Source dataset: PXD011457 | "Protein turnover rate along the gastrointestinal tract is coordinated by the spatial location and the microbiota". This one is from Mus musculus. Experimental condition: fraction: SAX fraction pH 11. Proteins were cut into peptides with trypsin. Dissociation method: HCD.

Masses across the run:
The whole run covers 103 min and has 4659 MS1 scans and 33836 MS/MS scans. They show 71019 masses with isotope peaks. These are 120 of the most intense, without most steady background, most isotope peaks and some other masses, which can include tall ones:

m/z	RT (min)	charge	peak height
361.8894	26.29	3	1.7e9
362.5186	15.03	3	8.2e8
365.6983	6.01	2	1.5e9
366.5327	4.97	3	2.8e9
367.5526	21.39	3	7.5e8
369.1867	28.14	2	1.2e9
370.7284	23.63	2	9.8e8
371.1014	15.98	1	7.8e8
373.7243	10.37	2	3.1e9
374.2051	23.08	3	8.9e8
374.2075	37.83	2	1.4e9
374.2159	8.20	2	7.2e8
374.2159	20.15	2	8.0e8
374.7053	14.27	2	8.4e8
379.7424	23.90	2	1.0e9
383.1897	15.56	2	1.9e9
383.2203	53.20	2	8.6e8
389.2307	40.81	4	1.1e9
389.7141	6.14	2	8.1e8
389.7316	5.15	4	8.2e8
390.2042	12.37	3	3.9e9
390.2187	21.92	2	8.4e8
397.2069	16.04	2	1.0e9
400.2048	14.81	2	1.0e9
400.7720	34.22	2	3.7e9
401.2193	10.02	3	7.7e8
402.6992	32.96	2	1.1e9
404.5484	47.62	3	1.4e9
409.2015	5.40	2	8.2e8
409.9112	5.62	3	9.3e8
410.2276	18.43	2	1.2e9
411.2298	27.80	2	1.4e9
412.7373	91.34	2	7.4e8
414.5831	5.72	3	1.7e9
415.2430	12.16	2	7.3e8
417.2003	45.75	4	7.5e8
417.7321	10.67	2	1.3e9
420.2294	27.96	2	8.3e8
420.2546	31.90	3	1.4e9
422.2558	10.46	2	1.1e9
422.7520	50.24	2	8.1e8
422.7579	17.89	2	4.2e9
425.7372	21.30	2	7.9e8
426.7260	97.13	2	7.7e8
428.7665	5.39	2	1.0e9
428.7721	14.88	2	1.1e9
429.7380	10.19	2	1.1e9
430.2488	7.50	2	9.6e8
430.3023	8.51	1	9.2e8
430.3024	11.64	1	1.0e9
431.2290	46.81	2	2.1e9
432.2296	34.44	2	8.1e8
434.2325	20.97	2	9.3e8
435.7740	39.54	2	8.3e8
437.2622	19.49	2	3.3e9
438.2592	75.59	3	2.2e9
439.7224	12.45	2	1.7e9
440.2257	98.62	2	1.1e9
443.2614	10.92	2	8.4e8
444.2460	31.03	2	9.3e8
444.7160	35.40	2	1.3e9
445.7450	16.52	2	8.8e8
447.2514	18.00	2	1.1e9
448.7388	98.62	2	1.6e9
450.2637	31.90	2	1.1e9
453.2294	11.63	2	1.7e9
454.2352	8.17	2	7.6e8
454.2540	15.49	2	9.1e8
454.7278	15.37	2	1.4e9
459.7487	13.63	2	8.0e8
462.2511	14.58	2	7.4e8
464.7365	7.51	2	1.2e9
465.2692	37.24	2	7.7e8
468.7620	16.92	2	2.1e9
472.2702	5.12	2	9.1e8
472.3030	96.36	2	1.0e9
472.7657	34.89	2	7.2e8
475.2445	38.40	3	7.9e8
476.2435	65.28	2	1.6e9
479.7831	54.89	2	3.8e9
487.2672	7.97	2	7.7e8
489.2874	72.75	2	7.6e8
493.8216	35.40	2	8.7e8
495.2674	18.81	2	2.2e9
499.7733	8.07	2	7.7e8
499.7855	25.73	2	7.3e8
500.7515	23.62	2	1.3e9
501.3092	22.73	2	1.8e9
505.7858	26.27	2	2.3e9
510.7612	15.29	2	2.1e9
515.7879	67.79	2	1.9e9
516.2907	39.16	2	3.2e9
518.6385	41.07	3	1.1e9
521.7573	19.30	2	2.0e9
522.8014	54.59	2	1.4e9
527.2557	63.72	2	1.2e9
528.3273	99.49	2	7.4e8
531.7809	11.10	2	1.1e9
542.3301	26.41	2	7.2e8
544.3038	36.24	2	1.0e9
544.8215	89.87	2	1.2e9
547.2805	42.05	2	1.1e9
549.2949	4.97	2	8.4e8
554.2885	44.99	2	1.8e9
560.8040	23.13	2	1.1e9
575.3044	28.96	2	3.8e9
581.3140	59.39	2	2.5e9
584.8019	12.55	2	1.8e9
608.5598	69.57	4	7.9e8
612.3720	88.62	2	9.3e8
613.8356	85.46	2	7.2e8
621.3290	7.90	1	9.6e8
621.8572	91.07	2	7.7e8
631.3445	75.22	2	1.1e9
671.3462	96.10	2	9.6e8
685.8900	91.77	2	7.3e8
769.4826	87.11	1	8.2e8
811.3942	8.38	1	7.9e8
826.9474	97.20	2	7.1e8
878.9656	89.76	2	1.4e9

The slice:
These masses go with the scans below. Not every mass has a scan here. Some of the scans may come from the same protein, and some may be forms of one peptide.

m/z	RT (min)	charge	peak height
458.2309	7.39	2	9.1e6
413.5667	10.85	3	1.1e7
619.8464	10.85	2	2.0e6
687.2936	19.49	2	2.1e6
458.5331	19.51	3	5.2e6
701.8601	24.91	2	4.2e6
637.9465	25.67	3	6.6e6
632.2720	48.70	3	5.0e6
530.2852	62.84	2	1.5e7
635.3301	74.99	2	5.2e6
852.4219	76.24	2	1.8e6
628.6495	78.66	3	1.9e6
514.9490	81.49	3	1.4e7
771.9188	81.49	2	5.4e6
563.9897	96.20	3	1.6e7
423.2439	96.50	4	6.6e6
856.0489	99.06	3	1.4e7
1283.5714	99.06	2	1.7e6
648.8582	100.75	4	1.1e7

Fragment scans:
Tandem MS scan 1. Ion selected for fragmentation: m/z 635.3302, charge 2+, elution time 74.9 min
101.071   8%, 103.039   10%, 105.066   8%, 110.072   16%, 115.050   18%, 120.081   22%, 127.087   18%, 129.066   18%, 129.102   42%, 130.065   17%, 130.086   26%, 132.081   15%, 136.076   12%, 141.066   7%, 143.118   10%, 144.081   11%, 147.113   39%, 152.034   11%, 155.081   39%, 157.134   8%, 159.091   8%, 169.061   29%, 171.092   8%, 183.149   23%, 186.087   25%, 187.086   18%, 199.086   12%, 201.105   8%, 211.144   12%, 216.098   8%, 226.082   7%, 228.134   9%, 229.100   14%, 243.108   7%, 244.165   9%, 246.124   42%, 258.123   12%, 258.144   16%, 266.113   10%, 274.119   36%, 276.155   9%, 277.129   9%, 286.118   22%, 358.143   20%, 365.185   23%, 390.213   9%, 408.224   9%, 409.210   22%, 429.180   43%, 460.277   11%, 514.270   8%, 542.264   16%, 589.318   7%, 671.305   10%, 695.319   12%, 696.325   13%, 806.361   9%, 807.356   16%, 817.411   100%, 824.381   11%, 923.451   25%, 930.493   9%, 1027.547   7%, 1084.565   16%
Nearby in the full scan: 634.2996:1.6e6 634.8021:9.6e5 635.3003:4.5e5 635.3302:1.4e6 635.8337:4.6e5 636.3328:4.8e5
Assignment: GQGPLPMEAIEK 99%
Peak identities: y_1 at 147.11, y_2 at 276.16, y_4 at 460.28, y_5 at 589.32, y_7 at 817.41, y_7++ at 409.21, y_8 at 930.49, y_9 at 1027.55, y_10 at 1084.57, b_2 at 186.09, b_3 at 243.11, y_1-H2O at 129.10, y_1-NH3 at 130.09, y_2-H2O at 258.14, b_2-NH3 at 169.06, b_3-NH3 at 226.08, int(PME) at 358.14, int(PMEA) at 429.18, int(PMEAI) at 542.26, int(PMEAIE) at 671.31, Imm-Q at 101.07

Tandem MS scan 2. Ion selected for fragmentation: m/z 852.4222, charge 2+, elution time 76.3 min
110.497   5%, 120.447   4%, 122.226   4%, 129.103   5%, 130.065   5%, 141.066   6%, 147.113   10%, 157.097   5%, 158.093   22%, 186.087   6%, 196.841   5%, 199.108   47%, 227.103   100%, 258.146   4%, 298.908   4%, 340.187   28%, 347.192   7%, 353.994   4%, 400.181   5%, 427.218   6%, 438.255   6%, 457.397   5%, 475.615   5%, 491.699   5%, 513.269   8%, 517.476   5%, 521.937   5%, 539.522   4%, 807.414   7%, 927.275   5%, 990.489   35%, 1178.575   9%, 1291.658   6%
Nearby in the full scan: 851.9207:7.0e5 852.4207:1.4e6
Assignment: NAPELSTPSSQLMAEK with an M+1 precursor 90%
Peak identities: y_1 at 147.11, y_3 at 347.19, y_9 at 990.49, y_11 at 1178.58, y_12 at 1291.66, b_2 at 186.09, y_1-H2O at 129.10, y_2-H2O at 258.15, a_2 at 158.09, int(PEL) at 340.19, int(PSSQ) at 400.18, int(PELS) at 427.22, int(PSSQL) at 513.27

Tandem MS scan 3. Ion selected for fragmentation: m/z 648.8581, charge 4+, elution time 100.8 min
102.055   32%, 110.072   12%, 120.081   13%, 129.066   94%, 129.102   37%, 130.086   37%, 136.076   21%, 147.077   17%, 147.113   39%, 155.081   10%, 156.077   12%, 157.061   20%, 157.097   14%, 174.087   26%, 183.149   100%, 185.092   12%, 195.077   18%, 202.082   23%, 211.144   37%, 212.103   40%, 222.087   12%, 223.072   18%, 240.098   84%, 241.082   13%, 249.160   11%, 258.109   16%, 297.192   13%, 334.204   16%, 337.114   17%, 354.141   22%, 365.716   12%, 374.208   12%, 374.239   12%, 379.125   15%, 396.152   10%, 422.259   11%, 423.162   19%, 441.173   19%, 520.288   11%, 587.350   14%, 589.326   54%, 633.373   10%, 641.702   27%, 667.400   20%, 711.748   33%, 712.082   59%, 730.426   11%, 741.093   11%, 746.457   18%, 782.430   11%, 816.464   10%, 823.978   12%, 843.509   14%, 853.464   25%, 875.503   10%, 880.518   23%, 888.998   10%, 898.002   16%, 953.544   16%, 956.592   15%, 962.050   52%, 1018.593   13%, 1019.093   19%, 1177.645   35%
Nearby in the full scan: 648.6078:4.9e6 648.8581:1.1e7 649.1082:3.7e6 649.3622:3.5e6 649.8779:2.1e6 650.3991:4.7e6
Assignment: EQNSPIYISRIIPGGIADRHGGLK with an M+1 precursor 98%
Peak identities: y_1 at 147.11, y_4 at 374.24, y_6 at 667.40, y_6++ at 334.20, y_7 at 782.43, y_8 at 853.46, y_12 at 1177.65, y_12++ at 589.33, y_16++ at 823.98, y_17++ at 880.52, y_17+++ at 587.35, y_18++ at 962.05, y_18+++ at 641.70, y_19++ at 1018.59, y_20+++ at 711.75, b_2 at 258.11, y_1-H2O at 129.10, y_1-NH3 at 130.09, y_18-NH3++ at 953.54, b_2-H2O at 240.10, b_2-NH3 at 241.08, b_3-H2O at 354.14, b_4-H2O at 441.17, a_1 at 102.06, int(PG) at 155.08, int(SP-CO) at 157.10, int(NS-CO) at 174.09, int(PI-CO) at 183.15, int(SP) at 185.09, int(NS) at 202.08, int(PI) at 211.14, int(PGG) at 212.10, int(PIY) at 374.21, int(YISR) at 520.29, int(PIYISR) at 730.43, Imm-H at 110.07, Imm-Y at 136.08, y_20+++ M+1 at 712.08, y_19++ M+1 at 1019.09

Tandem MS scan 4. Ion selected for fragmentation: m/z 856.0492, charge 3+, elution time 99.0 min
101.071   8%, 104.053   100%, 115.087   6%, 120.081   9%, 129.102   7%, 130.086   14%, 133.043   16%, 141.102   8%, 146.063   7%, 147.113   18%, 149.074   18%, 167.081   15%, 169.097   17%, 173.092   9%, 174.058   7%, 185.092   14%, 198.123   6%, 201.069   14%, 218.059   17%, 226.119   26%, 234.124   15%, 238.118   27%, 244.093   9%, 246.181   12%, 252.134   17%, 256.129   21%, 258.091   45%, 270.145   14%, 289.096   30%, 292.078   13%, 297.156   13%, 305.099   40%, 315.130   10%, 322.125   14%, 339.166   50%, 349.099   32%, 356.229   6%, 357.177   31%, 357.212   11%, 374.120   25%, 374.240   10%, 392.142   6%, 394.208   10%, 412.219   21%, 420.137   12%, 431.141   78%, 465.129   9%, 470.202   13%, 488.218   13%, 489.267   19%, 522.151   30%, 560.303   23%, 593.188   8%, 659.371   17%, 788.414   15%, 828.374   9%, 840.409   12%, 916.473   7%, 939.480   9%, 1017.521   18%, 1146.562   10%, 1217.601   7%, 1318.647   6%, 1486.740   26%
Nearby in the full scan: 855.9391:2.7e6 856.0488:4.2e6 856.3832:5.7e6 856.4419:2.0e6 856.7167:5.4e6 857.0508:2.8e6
Assignment: [+42.0106]-MMC[+57.0215]GAPSATMPATAETQEVADQVK 99%
Peak identities: y_1 at 147.11, y_2 at 246.18, y_3 at 374.24, y_4 at 489.27, y_5 at 560.30, y_6 at 659.37, y_7 at 788.41, y_8 at 916.47, y_9 at 1017.52, y_10 at 1146.56, y_11 at 1217.60, y_12 at 1318.65, y_14 at 1486.74, b_1 at 174.06, b_2 at 305.10, b_3 at 465.13, b_4 at 522.15, b_5 at 593.19, y_1-H2O at 129.10, y_1-NH3 at 130.09, y_3-H2O at 356.23, y_3-NH3 at 357.21, a_1 at 146.06, int(GAP) at 226.12, int(APS-H2O) at 238.12, int(PAT-H2O) at 252.13, int(APS) at 256.13, int(PAT) at 270.15, int(C[+57.0215]GA) at 289.10, int(ADQ) at 315.13, int(QEV-H2O) at 339.17, int(MC[+57.0215]G) at 349.10, int(QEV) at 357.18, int(MC[+57.0215]GA) at 420.14, int(PSATM) at 488.22, Imm-Q at 101.07, Imm-M at 104.05, Imm-C(cam) at 133.04

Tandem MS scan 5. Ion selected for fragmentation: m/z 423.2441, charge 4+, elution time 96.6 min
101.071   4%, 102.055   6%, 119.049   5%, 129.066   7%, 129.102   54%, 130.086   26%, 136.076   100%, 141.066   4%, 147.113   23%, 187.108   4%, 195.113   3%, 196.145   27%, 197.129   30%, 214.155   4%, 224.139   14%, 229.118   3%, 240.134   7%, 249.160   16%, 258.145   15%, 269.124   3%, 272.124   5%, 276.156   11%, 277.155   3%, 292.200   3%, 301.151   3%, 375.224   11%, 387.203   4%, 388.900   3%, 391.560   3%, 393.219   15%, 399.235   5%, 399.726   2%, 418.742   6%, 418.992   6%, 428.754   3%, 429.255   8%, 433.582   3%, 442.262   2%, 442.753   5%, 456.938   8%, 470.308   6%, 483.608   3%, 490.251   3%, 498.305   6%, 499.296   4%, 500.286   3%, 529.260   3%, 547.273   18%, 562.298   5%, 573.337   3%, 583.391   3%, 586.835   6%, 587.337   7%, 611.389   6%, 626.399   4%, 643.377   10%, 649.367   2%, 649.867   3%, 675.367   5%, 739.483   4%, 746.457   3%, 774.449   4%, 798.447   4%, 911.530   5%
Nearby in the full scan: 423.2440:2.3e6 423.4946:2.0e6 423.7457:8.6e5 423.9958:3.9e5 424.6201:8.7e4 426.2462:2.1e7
Assignment: QLYLERVLKGDVEK 99%
Peak identities: y_1 at 147.11, y_2 at 276.16, y_3 at 375.22, y_4 at 490.25, y_5 at 547.27, y_6 at 675.37, y_10++ at 586.84, y_10+++ at 391.56, y_11++ at 643.38, y_11+++ at 429.26, y_12+++ at 483.61, y_1-H2O at 129.10, y_1-NH3 at 130.09, y_2-H2O at 258.15, y_5-H2O at 529.26, b_2-H2O at 224.14, b_3-H2O at 387.20, b_4-H2O at 500.29, b_6-H2O++ at 393.22, b_7-H2O++ at 442.75, b_8-H2O++ at 499.30, b_11-H2O++ at 649.37, a_1 at 101.07, a_2 at 214.16, precursor-H2O++++ at 418.74, precursor-NH3++++ at 418.99, int(VE) at 229.12, int(LY-CO) at 249.16, int(GDV) at 272.12, int(LY) at 277.16, int(KGD) at 301.15, int(LER) at 399.24, int(LERV) at 498.31, int(YLER) at 562.30, Imm-E at 102.06, Imm-Y at 136.08, y_10++ M+1 at 587.34, b_11-H2O++ M+1 at 649.87

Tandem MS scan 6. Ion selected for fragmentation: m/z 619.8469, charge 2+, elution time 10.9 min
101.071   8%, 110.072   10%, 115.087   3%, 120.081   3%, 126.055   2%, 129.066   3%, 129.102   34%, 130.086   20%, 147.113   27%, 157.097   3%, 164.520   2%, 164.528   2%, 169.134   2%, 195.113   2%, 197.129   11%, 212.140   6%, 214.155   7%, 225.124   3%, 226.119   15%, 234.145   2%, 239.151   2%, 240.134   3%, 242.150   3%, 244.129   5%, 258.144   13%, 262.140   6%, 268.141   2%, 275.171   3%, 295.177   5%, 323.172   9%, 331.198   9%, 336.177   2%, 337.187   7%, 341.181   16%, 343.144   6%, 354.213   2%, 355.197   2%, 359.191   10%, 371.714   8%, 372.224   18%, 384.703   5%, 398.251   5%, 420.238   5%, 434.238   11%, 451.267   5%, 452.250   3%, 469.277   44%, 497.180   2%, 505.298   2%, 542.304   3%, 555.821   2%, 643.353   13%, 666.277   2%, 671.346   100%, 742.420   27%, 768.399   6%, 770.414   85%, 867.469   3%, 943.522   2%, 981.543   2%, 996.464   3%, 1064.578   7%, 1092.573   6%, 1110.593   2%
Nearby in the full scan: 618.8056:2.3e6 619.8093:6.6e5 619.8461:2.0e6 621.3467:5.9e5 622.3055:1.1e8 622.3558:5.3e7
Assignment: LQRSGEVPPQK 99%
Peak identities: y_1 at 147.11, y_2 at 275.17, y_3 at 372.22, y_4 at 469.28, b_2 at 242.15, b_3 at 398.25, b_5 at 542.30, b_6 at 671.35, b_6++ at 336.18, b_7 at 770.41, b_8 at 867.47, b_8++ at 434.24, b_10 at 1092.57, y_1-H2O at 129.10, y_1-NH3 at 130.09, y_2-NH3 at 258.14, y_3-H2O at 354.21, y_3-NH3 at 355.20, y_4-H2O at 451.27, y_4-NH3 at 452.25, b_2-NH3 at 225.12, a_2 at 214.16, a_6 at 643.35, a_7 at 742.42, a_10 at 1064.58, int(VP-CO) at 169.13, int(PP) at 195.11, int(VP) at 197.13, int(PQ) at 226.12, int(PPQ) at 323.17, Imm-Q at 101.07

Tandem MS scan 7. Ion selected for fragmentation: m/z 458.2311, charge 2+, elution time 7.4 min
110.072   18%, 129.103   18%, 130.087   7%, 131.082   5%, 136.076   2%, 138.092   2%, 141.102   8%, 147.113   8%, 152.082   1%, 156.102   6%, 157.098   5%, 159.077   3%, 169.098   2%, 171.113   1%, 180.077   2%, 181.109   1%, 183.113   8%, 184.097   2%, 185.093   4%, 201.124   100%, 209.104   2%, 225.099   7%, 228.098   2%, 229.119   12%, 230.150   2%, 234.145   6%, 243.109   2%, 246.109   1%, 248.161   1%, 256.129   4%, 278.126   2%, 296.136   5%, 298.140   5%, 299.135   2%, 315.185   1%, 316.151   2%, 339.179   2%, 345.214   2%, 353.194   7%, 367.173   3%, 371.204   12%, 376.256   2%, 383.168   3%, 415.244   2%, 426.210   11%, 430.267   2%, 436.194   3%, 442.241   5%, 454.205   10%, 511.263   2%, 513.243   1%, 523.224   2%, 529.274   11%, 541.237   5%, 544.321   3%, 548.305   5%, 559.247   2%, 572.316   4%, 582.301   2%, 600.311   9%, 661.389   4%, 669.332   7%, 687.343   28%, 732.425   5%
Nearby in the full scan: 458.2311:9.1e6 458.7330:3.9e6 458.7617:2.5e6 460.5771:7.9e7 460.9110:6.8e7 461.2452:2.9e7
Assignment: DLSASAHSK 99%
Peak identities: y_1 at 147.11, y_2 at 234.15, y_3 at 371.20, y_4 at 442.24, y_5 at 529.27, y_6 at 600.31, y_7 at 687.34, b_2 at 229.12, b_3 at 316.15, y_1-H2O at 129.10, y_1-NH3 at 130.09, y_3-H2O at 353.19, y_5-H2O at 511.26, y_6-H2O at 582.30, y_7-H2O at 669.33, b_3-H2O at 298.14, a_2 at 201.12, int(SA-CO) at 131.08, int(SA) at 159.08, int(AH-CO) at 181.11, int(AH) at 209.10, int(HS) at 225.10, int(SAS-H2O) at 228.10, int(SAS) at 246.11, int(SAH-H2O) at 278.13, int(SAH) at 296.14, int(ASAH) at 367.17, int(SAHS) at 383.17, Imm-H at 110.07

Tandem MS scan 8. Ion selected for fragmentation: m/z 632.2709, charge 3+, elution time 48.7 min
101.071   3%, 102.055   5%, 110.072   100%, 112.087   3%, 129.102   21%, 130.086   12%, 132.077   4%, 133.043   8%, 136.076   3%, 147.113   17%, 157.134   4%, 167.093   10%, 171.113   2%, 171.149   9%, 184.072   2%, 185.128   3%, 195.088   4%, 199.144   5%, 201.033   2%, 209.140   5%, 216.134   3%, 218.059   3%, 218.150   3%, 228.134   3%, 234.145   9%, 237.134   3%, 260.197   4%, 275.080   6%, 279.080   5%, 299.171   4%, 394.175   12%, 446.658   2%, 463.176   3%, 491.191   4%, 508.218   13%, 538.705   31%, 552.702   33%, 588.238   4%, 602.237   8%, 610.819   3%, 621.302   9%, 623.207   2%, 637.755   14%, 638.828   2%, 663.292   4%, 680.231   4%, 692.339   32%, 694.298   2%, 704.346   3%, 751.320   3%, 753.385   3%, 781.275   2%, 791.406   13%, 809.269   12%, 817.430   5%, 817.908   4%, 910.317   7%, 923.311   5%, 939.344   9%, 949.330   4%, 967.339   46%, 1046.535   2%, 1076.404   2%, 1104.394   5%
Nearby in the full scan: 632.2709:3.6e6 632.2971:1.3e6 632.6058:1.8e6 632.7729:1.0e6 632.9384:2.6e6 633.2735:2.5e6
Assignment: C[+39.9949]YRC[+57.0215]GETGHVAINC[+57.0215]SK 70%
Peak identities: y_1 at 147.11, y_2 at 234.15, y_3 at 394.18, y_4 at 508.22, y_5 at 621.30, y_6 at 692.34, y_7 at 791.41, b_3 at 463.18, b_4 at 623.21, b_5 at 680.23, b_6 at 809.27, b_7 at 910.32, b_8 at 967.34, b_9 at 1104.39, b_9++ at 552.70, b_10++ at 602.24, b_11++ at 637.76, b_12++ at 694.30, b_13++ at 751.32, y_1-H2O at 129.10, y_1-NH3 at 130.09, y_2-H2O at 216.13, y_4-NH3 at 491.19, b_7-H2O++ at 446.66, b_8-H2O at 949.33, a_2 at 279.08, a_6 at 781.28, a_8 at 939.34, a_9 at 1076.40, int(AI-CO) at 157.13, int(GH-CO) at 167.09, int(VA) at 171.11, int(AI) at 185.13, int(GH) at 195.09, int(HV-CO) at 209.14, int(C[+57.0215]G) at 218.06, int(IN) at 228.13, int(HV) at 237.13, int(NC[+57.0215]) at 275.08, int(AIN) at 299.17, Imm-E at 102.06, Imm-H at 110.07, Imm-R-NH3 at 112.09, Imm-C(cam) at 133.04, Imm-Y at 136.08

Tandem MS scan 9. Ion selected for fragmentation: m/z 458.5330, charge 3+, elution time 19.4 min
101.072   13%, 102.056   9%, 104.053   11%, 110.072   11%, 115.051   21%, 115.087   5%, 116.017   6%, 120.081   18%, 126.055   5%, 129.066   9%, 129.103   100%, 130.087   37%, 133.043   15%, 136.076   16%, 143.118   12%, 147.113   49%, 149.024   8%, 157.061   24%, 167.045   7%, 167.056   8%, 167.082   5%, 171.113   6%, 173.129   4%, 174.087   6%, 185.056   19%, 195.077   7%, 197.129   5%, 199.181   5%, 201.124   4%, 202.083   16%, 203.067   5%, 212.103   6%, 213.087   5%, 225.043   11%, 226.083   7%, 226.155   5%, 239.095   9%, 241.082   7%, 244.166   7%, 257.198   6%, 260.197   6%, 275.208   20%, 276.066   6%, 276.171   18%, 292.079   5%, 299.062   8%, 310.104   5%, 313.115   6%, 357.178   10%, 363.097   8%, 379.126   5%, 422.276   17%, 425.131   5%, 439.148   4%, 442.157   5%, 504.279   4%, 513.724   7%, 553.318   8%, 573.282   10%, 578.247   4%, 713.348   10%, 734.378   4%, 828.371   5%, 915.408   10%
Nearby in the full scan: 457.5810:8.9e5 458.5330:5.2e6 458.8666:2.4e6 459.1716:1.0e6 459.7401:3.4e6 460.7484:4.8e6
Assignment: SNQESDC[+57.0215]MFKK 99%
Peak identities: y_1 at 147.11, y_2 at 275.21, y_3 at 422.28, y_4 at 553.32, y_5 at 713.35, y_5++ at 357.18, y_6 at 828.37, y_7 at 915.41, b_2 at 202.08, y_1-H2O at 129.10, y_1-NH3 at 130.09, y_2-H2O at 257.20, y_8-H2O++ at 513.72, y_9-NH3++ at 578.25, b_2-NH3 at 185.06, b_3-NH3 at 313.12, b_4-NH3 at 442.16, a_2 at 174.09, int(SDC[+57.0215]) at 363.10, int(C[+57.0215]MF) at 439.15, Imm-Q at 101.07, Imm-E at 102.06, Imm-M at 104.05, Imm-F at 120.08, Imm-C(cam) at 133.04

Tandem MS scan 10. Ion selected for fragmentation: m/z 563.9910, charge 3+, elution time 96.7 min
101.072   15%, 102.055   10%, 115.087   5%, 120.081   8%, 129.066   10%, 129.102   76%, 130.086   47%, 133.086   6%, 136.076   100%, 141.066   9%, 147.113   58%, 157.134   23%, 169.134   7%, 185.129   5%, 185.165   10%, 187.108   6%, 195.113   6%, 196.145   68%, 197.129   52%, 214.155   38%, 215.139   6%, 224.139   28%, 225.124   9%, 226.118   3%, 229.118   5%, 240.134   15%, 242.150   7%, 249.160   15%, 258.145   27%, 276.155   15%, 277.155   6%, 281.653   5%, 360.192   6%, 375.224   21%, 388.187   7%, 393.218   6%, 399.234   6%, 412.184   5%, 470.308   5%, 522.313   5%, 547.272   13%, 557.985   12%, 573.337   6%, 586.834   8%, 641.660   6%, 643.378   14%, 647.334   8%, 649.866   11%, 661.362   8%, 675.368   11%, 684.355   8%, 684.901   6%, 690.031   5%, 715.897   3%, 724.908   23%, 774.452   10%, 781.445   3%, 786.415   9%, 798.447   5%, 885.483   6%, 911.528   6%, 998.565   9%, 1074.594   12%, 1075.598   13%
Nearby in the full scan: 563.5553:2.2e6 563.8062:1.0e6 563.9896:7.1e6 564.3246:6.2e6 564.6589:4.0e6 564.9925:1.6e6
The same neutral mass as scan 5, in a different charge state and at about the same time. The peaks in common include that scan's y_1, y_2, y_3, y_5, y_6, y_10++ and y_11++.
Assignment: QLYLERVLKGDVEK 99%
Peak identities: y_1 at 147.11, y_2 at 276.16, y_3 at 375.22, y_5 at 547.27, y_6 at 675.37, y_9++ at 522.31, y_10++ at 586.83, y_11++ at 643.38, y_12++ at 724.91, y_13++ at 781.45, b_2 at 242.15, b_5 at 647.33, y_1-H2O at 129.10, y_1-NH3 at 130.09, y_2-H2O at 258.15, y_12-H2O++ at 715.90, b_2-H2O at 224.14, b_2-NH3 at 225.12, b_3-NH3 at 388.19, b_6-NH3 at 786.42, b_6-H2O++ at 393.22, b_7-NH3 at 885.48, b_8-NH3 at 998.57, a_1 at 101.07, a_2 at 214.16, precursor-H2O+++ at 557.99, int(VE) at 229.12, int(LY-CO) at 249.16, int(LY) at 277.16, int(LER) at 399.23, Imm-E at 102.06, Imm-Y at 136.08

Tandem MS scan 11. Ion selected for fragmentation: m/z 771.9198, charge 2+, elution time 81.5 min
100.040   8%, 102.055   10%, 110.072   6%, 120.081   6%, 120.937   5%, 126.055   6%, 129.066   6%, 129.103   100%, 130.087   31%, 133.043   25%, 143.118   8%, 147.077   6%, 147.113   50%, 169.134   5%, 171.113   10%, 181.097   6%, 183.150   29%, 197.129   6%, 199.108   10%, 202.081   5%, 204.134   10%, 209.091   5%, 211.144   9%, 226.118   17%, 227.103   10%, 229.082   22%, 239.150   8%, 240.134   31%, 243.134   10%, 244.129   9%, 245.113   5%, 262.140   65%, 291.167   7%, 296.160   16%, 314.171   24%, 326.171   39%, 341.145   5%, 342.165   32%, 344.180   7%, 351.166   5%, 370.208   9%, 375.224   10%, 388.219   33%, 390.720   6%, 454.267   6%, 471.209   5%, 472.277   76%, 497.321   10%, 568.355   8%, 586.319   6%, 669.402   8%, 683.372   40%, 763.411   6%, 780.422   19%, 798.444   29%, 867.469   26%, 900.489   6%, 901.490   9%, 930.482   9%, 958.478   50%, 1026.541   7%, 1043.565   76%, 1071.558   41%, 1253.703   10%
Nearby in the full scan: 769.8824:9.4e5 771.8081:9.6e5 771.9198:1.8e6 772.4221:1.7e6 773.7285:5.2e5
Assignment: RLNIATEC[+57.0215]LPLDK 99%
Peak identities: y_1 at 147.11, y_2 at 262.14, y_3 at 375.22, y_4 at 472.28, b_4 at 497.32, b_5 at 568.36, b_6 at 669.40, b_7 at 798.44, b_8 at 958.48, b_9 at 1071.56, y_1-H2O at 129.10, y_1-NH3 at 130.09, y_2-H2O at 244.13, y_2-NH3 at 245.11, y_4-H2O at 454.27, b_7-H2O++ at 390.72, a_8 at 930.48, a_9 at 1043.57, precursor-NH3++ at 763.41, int(PLD) at 326.17, Imm-E at 102.06, Imm-C(cam) at 133.04

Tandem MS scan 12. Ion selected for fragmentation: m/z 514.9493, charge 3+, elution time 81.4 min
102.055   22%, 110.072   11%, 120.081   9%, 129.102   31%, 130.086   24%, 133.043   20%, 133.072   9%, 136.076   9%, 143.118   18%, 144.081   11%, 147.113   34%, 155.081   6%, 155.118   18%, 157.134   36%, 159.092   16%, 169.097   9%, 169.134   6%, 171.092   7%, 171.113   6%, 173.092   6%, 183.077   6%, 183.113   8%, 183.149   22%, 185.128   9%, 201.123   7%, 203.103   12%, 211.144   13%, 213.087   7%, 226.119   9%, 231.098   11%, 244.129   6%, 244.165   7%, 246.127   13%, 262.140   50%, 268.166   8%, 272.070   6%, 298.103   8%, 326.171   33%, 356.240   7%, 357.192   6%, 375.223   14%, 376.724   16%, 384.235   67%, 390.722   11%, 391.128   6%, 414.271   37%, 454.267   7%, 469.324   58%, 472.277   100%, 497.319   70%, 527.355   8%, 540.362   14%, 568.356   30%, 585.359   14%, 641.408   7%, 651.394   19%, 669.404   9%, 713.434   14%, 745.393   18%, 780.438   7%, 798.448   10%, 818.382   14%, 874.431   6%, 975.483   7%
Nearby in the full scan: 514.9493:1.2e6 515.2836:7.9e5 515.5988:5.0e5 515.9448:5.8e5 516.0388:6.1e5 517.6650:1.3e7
Same neutral mass as scan 11, at another charge and at about the same time. The peaks in common include scan 11's b_4, b_5, b_6, b_7, y_1, y_2, y_3 and y_4.
Assignment: RLNIATEC[+57.0215]LPLDK 99%
Peak identities: y_1 at 147.11, y_2 at 262.14, y_3 at 375.22, y_4 at 472.28, y_5 at 585.36, y_6 at 745.39, y_7 at 874.43, y_8 at 975.48, b_3 at 384.24, b_4 at 497.32, b_5 at 568.36, b_6 at 669.40, b_7 at 798.45, y_1-H2O at 129.10, y_1-NH3 at 130.09, y_2-H2O at 244.13, y_4-H2O at 454.27, b_6-H2O at 651.39, b_7-H2O at 780.44, b_7-H2O++ at 390.72, a_3 at 356.24, a_4 at 469.32, a_5 at 540.36, a_6 at 641.41, int(AT-H2O) at 155.08, int(IA-CO) at 157.13, int(AT) at 173.09, int(LP-CO) at 183.15, int(IA) at 185.13, int(TE-CO) at 203.10, int(LP) at 211.14, int(TE-H2O) at 213.09, int(TE) at 231.10, int(PLD) at 326.17, int(TEC[+57.0215]) at 391.13, Imm-E at 102.06, Imm-C(cam) at 133.04

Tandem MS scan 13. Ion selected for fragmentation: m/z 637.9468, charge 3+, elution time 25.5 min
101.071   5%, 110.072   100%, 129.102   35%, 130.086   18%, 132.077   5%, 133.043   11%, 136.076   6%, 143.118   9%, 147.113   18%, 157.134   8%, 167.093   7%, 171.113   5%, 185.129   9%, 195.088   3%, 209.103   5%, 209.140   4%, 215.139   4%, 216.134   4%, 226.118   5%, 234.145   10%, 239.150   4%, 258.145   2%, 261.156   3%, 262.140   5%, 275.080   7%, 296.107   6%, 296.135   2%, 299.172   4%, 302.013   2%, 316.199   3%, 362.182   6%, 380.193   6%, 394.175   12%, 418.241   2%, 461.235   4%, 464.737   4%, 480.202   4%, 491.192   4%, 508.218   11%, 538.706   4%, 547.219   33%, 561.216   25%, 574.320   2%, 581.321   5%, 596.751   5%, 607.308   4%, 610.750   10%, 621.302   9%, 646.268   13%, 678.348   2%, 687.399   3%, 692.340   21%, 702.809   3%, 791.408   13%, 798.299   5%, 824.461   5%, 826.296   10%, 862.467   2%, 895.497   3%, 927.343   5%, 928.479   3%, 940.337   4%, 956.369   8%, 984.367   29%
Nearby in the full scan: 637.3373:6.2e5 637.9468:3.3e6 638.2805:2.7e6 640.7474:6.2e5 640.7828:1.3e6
Assignment: C[+57.0215]YRC[+57.0215]GETGHVAINC[+57.0215]SK 99%
Peak identities: y_1 at 147.11, y_2 at 234.15, y_3 at 394.18, y_4 at 508.22, y_5 at 621.30, y_6 at 692.34, y_7 at 791.41, y_8++ at 464.74, b_3 at 480.20, b_6 at 826.30, b_7 at 927.34, b_8 at 984.37, b_9++ at 561.22, b_10++ at 610.75, b_11++ at 646.27, b_12++ at 702.81, y_1-H2O at 129.10, y_1-NH3 at 130.09, y_2-H2O at 216.13, y_4-NH3 at 491.19, a_1 at 133.04, a_2 at 296.11, a_6 at 798.30, a_8 at 956.37, int(VA-CO) at 143.12, int(AI-CO) at 157.13, int(GH-CO) at 167.09, int(VA) at 171.11, int(AI) at 185.13, int(GH) at 195.09, int(NC[+57.0215]) at 275.08, int(TGH) at 296.14, int(AIN) at 299.17, Imm-H at 110.07, Imm-Y at 136.08
Another precursor seems to contribute: ELHAHLLAQDK, charge 2, m/z 637.85; its peaks: y_2 at 262.14, b_3 at 380.19, y_4 at 461.24, y_5 at 574.32, y_6 at 687.40, y_7 at 824.46, y_8 at 895.50

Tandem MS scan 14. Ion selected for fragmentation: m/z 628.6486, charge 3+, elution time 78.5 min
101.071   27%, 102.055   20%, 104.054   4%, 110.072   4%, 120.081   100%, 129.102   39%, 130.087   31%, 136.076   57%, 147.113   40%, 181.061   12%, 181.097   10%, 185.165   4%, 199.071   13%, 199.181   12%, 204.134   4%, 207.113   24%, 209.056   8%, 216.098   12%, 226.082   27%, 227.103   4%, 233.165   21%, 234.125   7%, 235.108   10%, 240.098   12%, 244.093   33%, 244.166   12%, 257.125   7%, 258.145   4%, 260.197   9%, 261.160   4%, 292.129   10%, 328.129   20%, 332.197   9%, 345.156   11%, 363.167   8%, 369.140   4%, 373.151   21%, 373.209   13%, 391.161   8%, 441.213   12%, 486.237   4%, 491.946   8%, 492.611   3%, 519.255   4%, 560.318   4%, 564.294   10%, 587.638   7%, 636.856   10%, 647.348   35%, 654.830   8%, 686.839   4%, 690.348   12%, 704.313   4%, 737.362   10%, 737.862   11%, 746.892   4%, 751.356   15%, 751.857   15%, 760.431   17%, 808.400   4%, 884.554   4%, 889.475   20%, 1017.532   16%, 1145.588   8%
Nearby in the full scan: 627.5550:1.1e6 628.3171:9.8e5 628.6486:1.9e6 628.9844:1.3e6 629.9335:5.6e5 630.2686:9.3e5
Assignment: ENFIAYQQEISQREK with an M+1 precursor 99%
Peak identities: y_1 at 147.11, y_4 at 560.32, y_5 at 647.35, y_6 at 760.43, y_7 at 889.48, y_8 at 1017.53, y_9 at 1145.59, y_10++ at 654.83, y_11++ at 690.35, y_12++ at 746.89, b_2 at 244.09, b_3 at 391.16, y_1-H2O at 129.10, y_1-NH3 at 130.09, y_2-H2O at 258.15, y_9-H2O++ at 564.29, b_2-H2O at 226.08, b_3-H2O at 373.15, b_4-H2O at 486.24, a_1 at 102.06, a_2 at 216.10, a_3 at 363.17, int(AY-CO) at 207.11, int(FI-CO) at 233.17, int(AY) at 235.11, int(QQ) at 257.13, int(FI) at 261.16, int(YQ) at 292.13, int(FIA) at 332.20, Imm-Q at 101.07, Imm-F at 120.08, Imm-Y at 136.08

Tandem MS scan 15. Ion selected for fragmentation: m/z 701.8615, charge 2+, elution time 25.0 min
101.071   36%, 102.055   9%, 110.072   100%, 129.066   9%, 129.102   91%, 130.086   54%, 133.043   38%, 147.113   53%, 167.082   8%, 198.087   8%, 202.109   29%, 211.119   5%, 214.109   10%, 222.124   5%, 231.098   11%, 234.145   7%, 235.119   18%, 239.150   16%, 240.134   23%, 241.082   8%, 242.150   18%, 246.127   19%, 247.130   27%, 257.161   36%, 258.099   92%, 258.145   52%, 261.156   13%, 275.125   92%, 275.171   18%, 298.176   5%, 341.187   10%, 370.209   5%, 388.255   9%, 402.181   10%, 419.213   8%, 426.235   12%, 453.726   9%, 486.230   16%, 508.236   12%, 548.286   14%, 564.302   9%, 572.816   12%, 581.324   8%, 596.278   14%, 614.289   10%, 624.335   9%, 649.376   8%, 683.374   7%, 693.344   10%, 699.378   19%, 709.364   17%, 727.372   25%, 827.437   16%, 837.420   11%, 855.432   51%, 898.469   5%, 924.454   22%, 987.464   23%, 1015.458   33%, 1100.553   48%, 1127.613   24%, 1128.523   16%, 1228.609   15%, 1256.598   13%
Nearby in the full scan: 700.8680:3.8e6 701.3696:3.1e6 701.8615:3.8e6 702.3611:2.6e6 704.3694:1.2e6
Assignment: EEARQIQC[+57.0215]LQK 99%
Peak identities: y_1 at 147.11, y_2 at 275.17, y_3 at 388.26, y_4 at 548.29, y_9++ at 572.82, b_4 at 486.23, b_5 at 614.29, b_6 at 727.37, b_7 at 855.43, b_8 at 1015.46, b_8++ at 508.24, b_10 at 1256.60, y_1-H2O at 129.10, y_1-NH3 at 130.09, y_2-H2O at 257.16, y_2-NH3 at 258.15, y_9-NH3++ at 564.30, b_2-H2O at 241.08, b_5-H2O at 596.28, b_6-H2O at 709.36, b_7-H2O at 837.42, b_7-H2O++ at 419.21, a_1 at 102.06, a_2 at 231.10, a_6 at 699.38, a_7 at 827.44, a_8 at 987.46, a_10 at 1228.61, precursor-NH3++ at 693.34, int(QIQ) at 370.21, int(IQC[+57.0215]) at 402.18, Imm-Q at 101.07, Imm-C(cam) at 133.04

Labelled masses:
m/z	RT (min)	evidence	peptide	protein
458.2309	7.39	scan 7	DLSASAHSK	Uevld
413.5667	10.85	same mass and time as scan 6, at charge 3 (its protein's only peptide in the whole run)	LQRSGEVPPQK	Lin7c (rests on one peptide)
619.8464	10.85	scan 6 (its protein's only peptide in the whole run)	LQRSGEVPPQK	Lin7c (rests on one peptide)
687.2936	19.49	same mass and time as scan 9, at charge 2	SNQESDC[+57.0215]MFKK	Pgp
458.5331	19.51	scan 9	SNQESDC[+57.0215]MFKK	Pgp
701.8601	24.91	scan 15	EEARQIQC[+57.0215]LQK	Prkar1a
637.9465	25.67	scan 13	C[+57.0215]YRC[+57.0215]GETGHVAINC[+57.0215]SK	Cnbp
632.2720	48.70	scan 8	C[+39.9949]YRC[+57.0215]GETGHVAINC[+57.0215]SK (uncertain)	Cnbp, if the peptide is right
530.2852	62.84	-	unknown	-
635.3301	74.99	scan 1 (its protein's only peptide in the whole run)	GQGPLPMEAIEK	Cc2d1a (rests on one peptide)
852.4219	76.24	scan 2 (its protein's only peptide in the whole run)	NAPELSTPSSQLMAEK with an M+1 precursor	Uncharacterized protein C6orf132 homolog (Q91Z58) (rests on one peptide)
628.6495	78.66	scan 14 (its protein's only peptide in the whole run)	ENFIAYQQEISQREK with an M+1 precursor	Vps54 (rests on one peptide)
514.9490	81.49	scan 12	RLNIATEC[+57.0215]LPLDK	Trmt10c
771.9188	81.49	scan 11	RLNIATEC[+57.0215]LPLDK	Trmt10c
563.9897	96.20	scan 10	QLYLERVLKGDVEK	Actr2
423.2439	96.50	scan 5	QLYLERVLKGDVEK	Actr2
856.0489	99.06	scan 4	[+42.0106]-MMC[+57.0215]GAPSATMPATAETQEVADQVK	Cstb
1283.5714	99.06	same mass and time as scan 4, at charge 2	[+42.0106]-MMC[+57.0215]GAPSATMPATAETQEVADQVK	Cstb
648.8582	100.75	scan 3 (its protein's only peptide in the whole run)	EQNSPIYISRIIPGGIADRHGGLK with an M+1 precursor	Lin7c (rests on one peptide)

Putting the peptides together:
- Scans 3 and 6: 2 peptides of Protein lin-7 homolog C (Lin7c, O88952). These scans cover residues 24-34 and 112-135 of its 197 residues.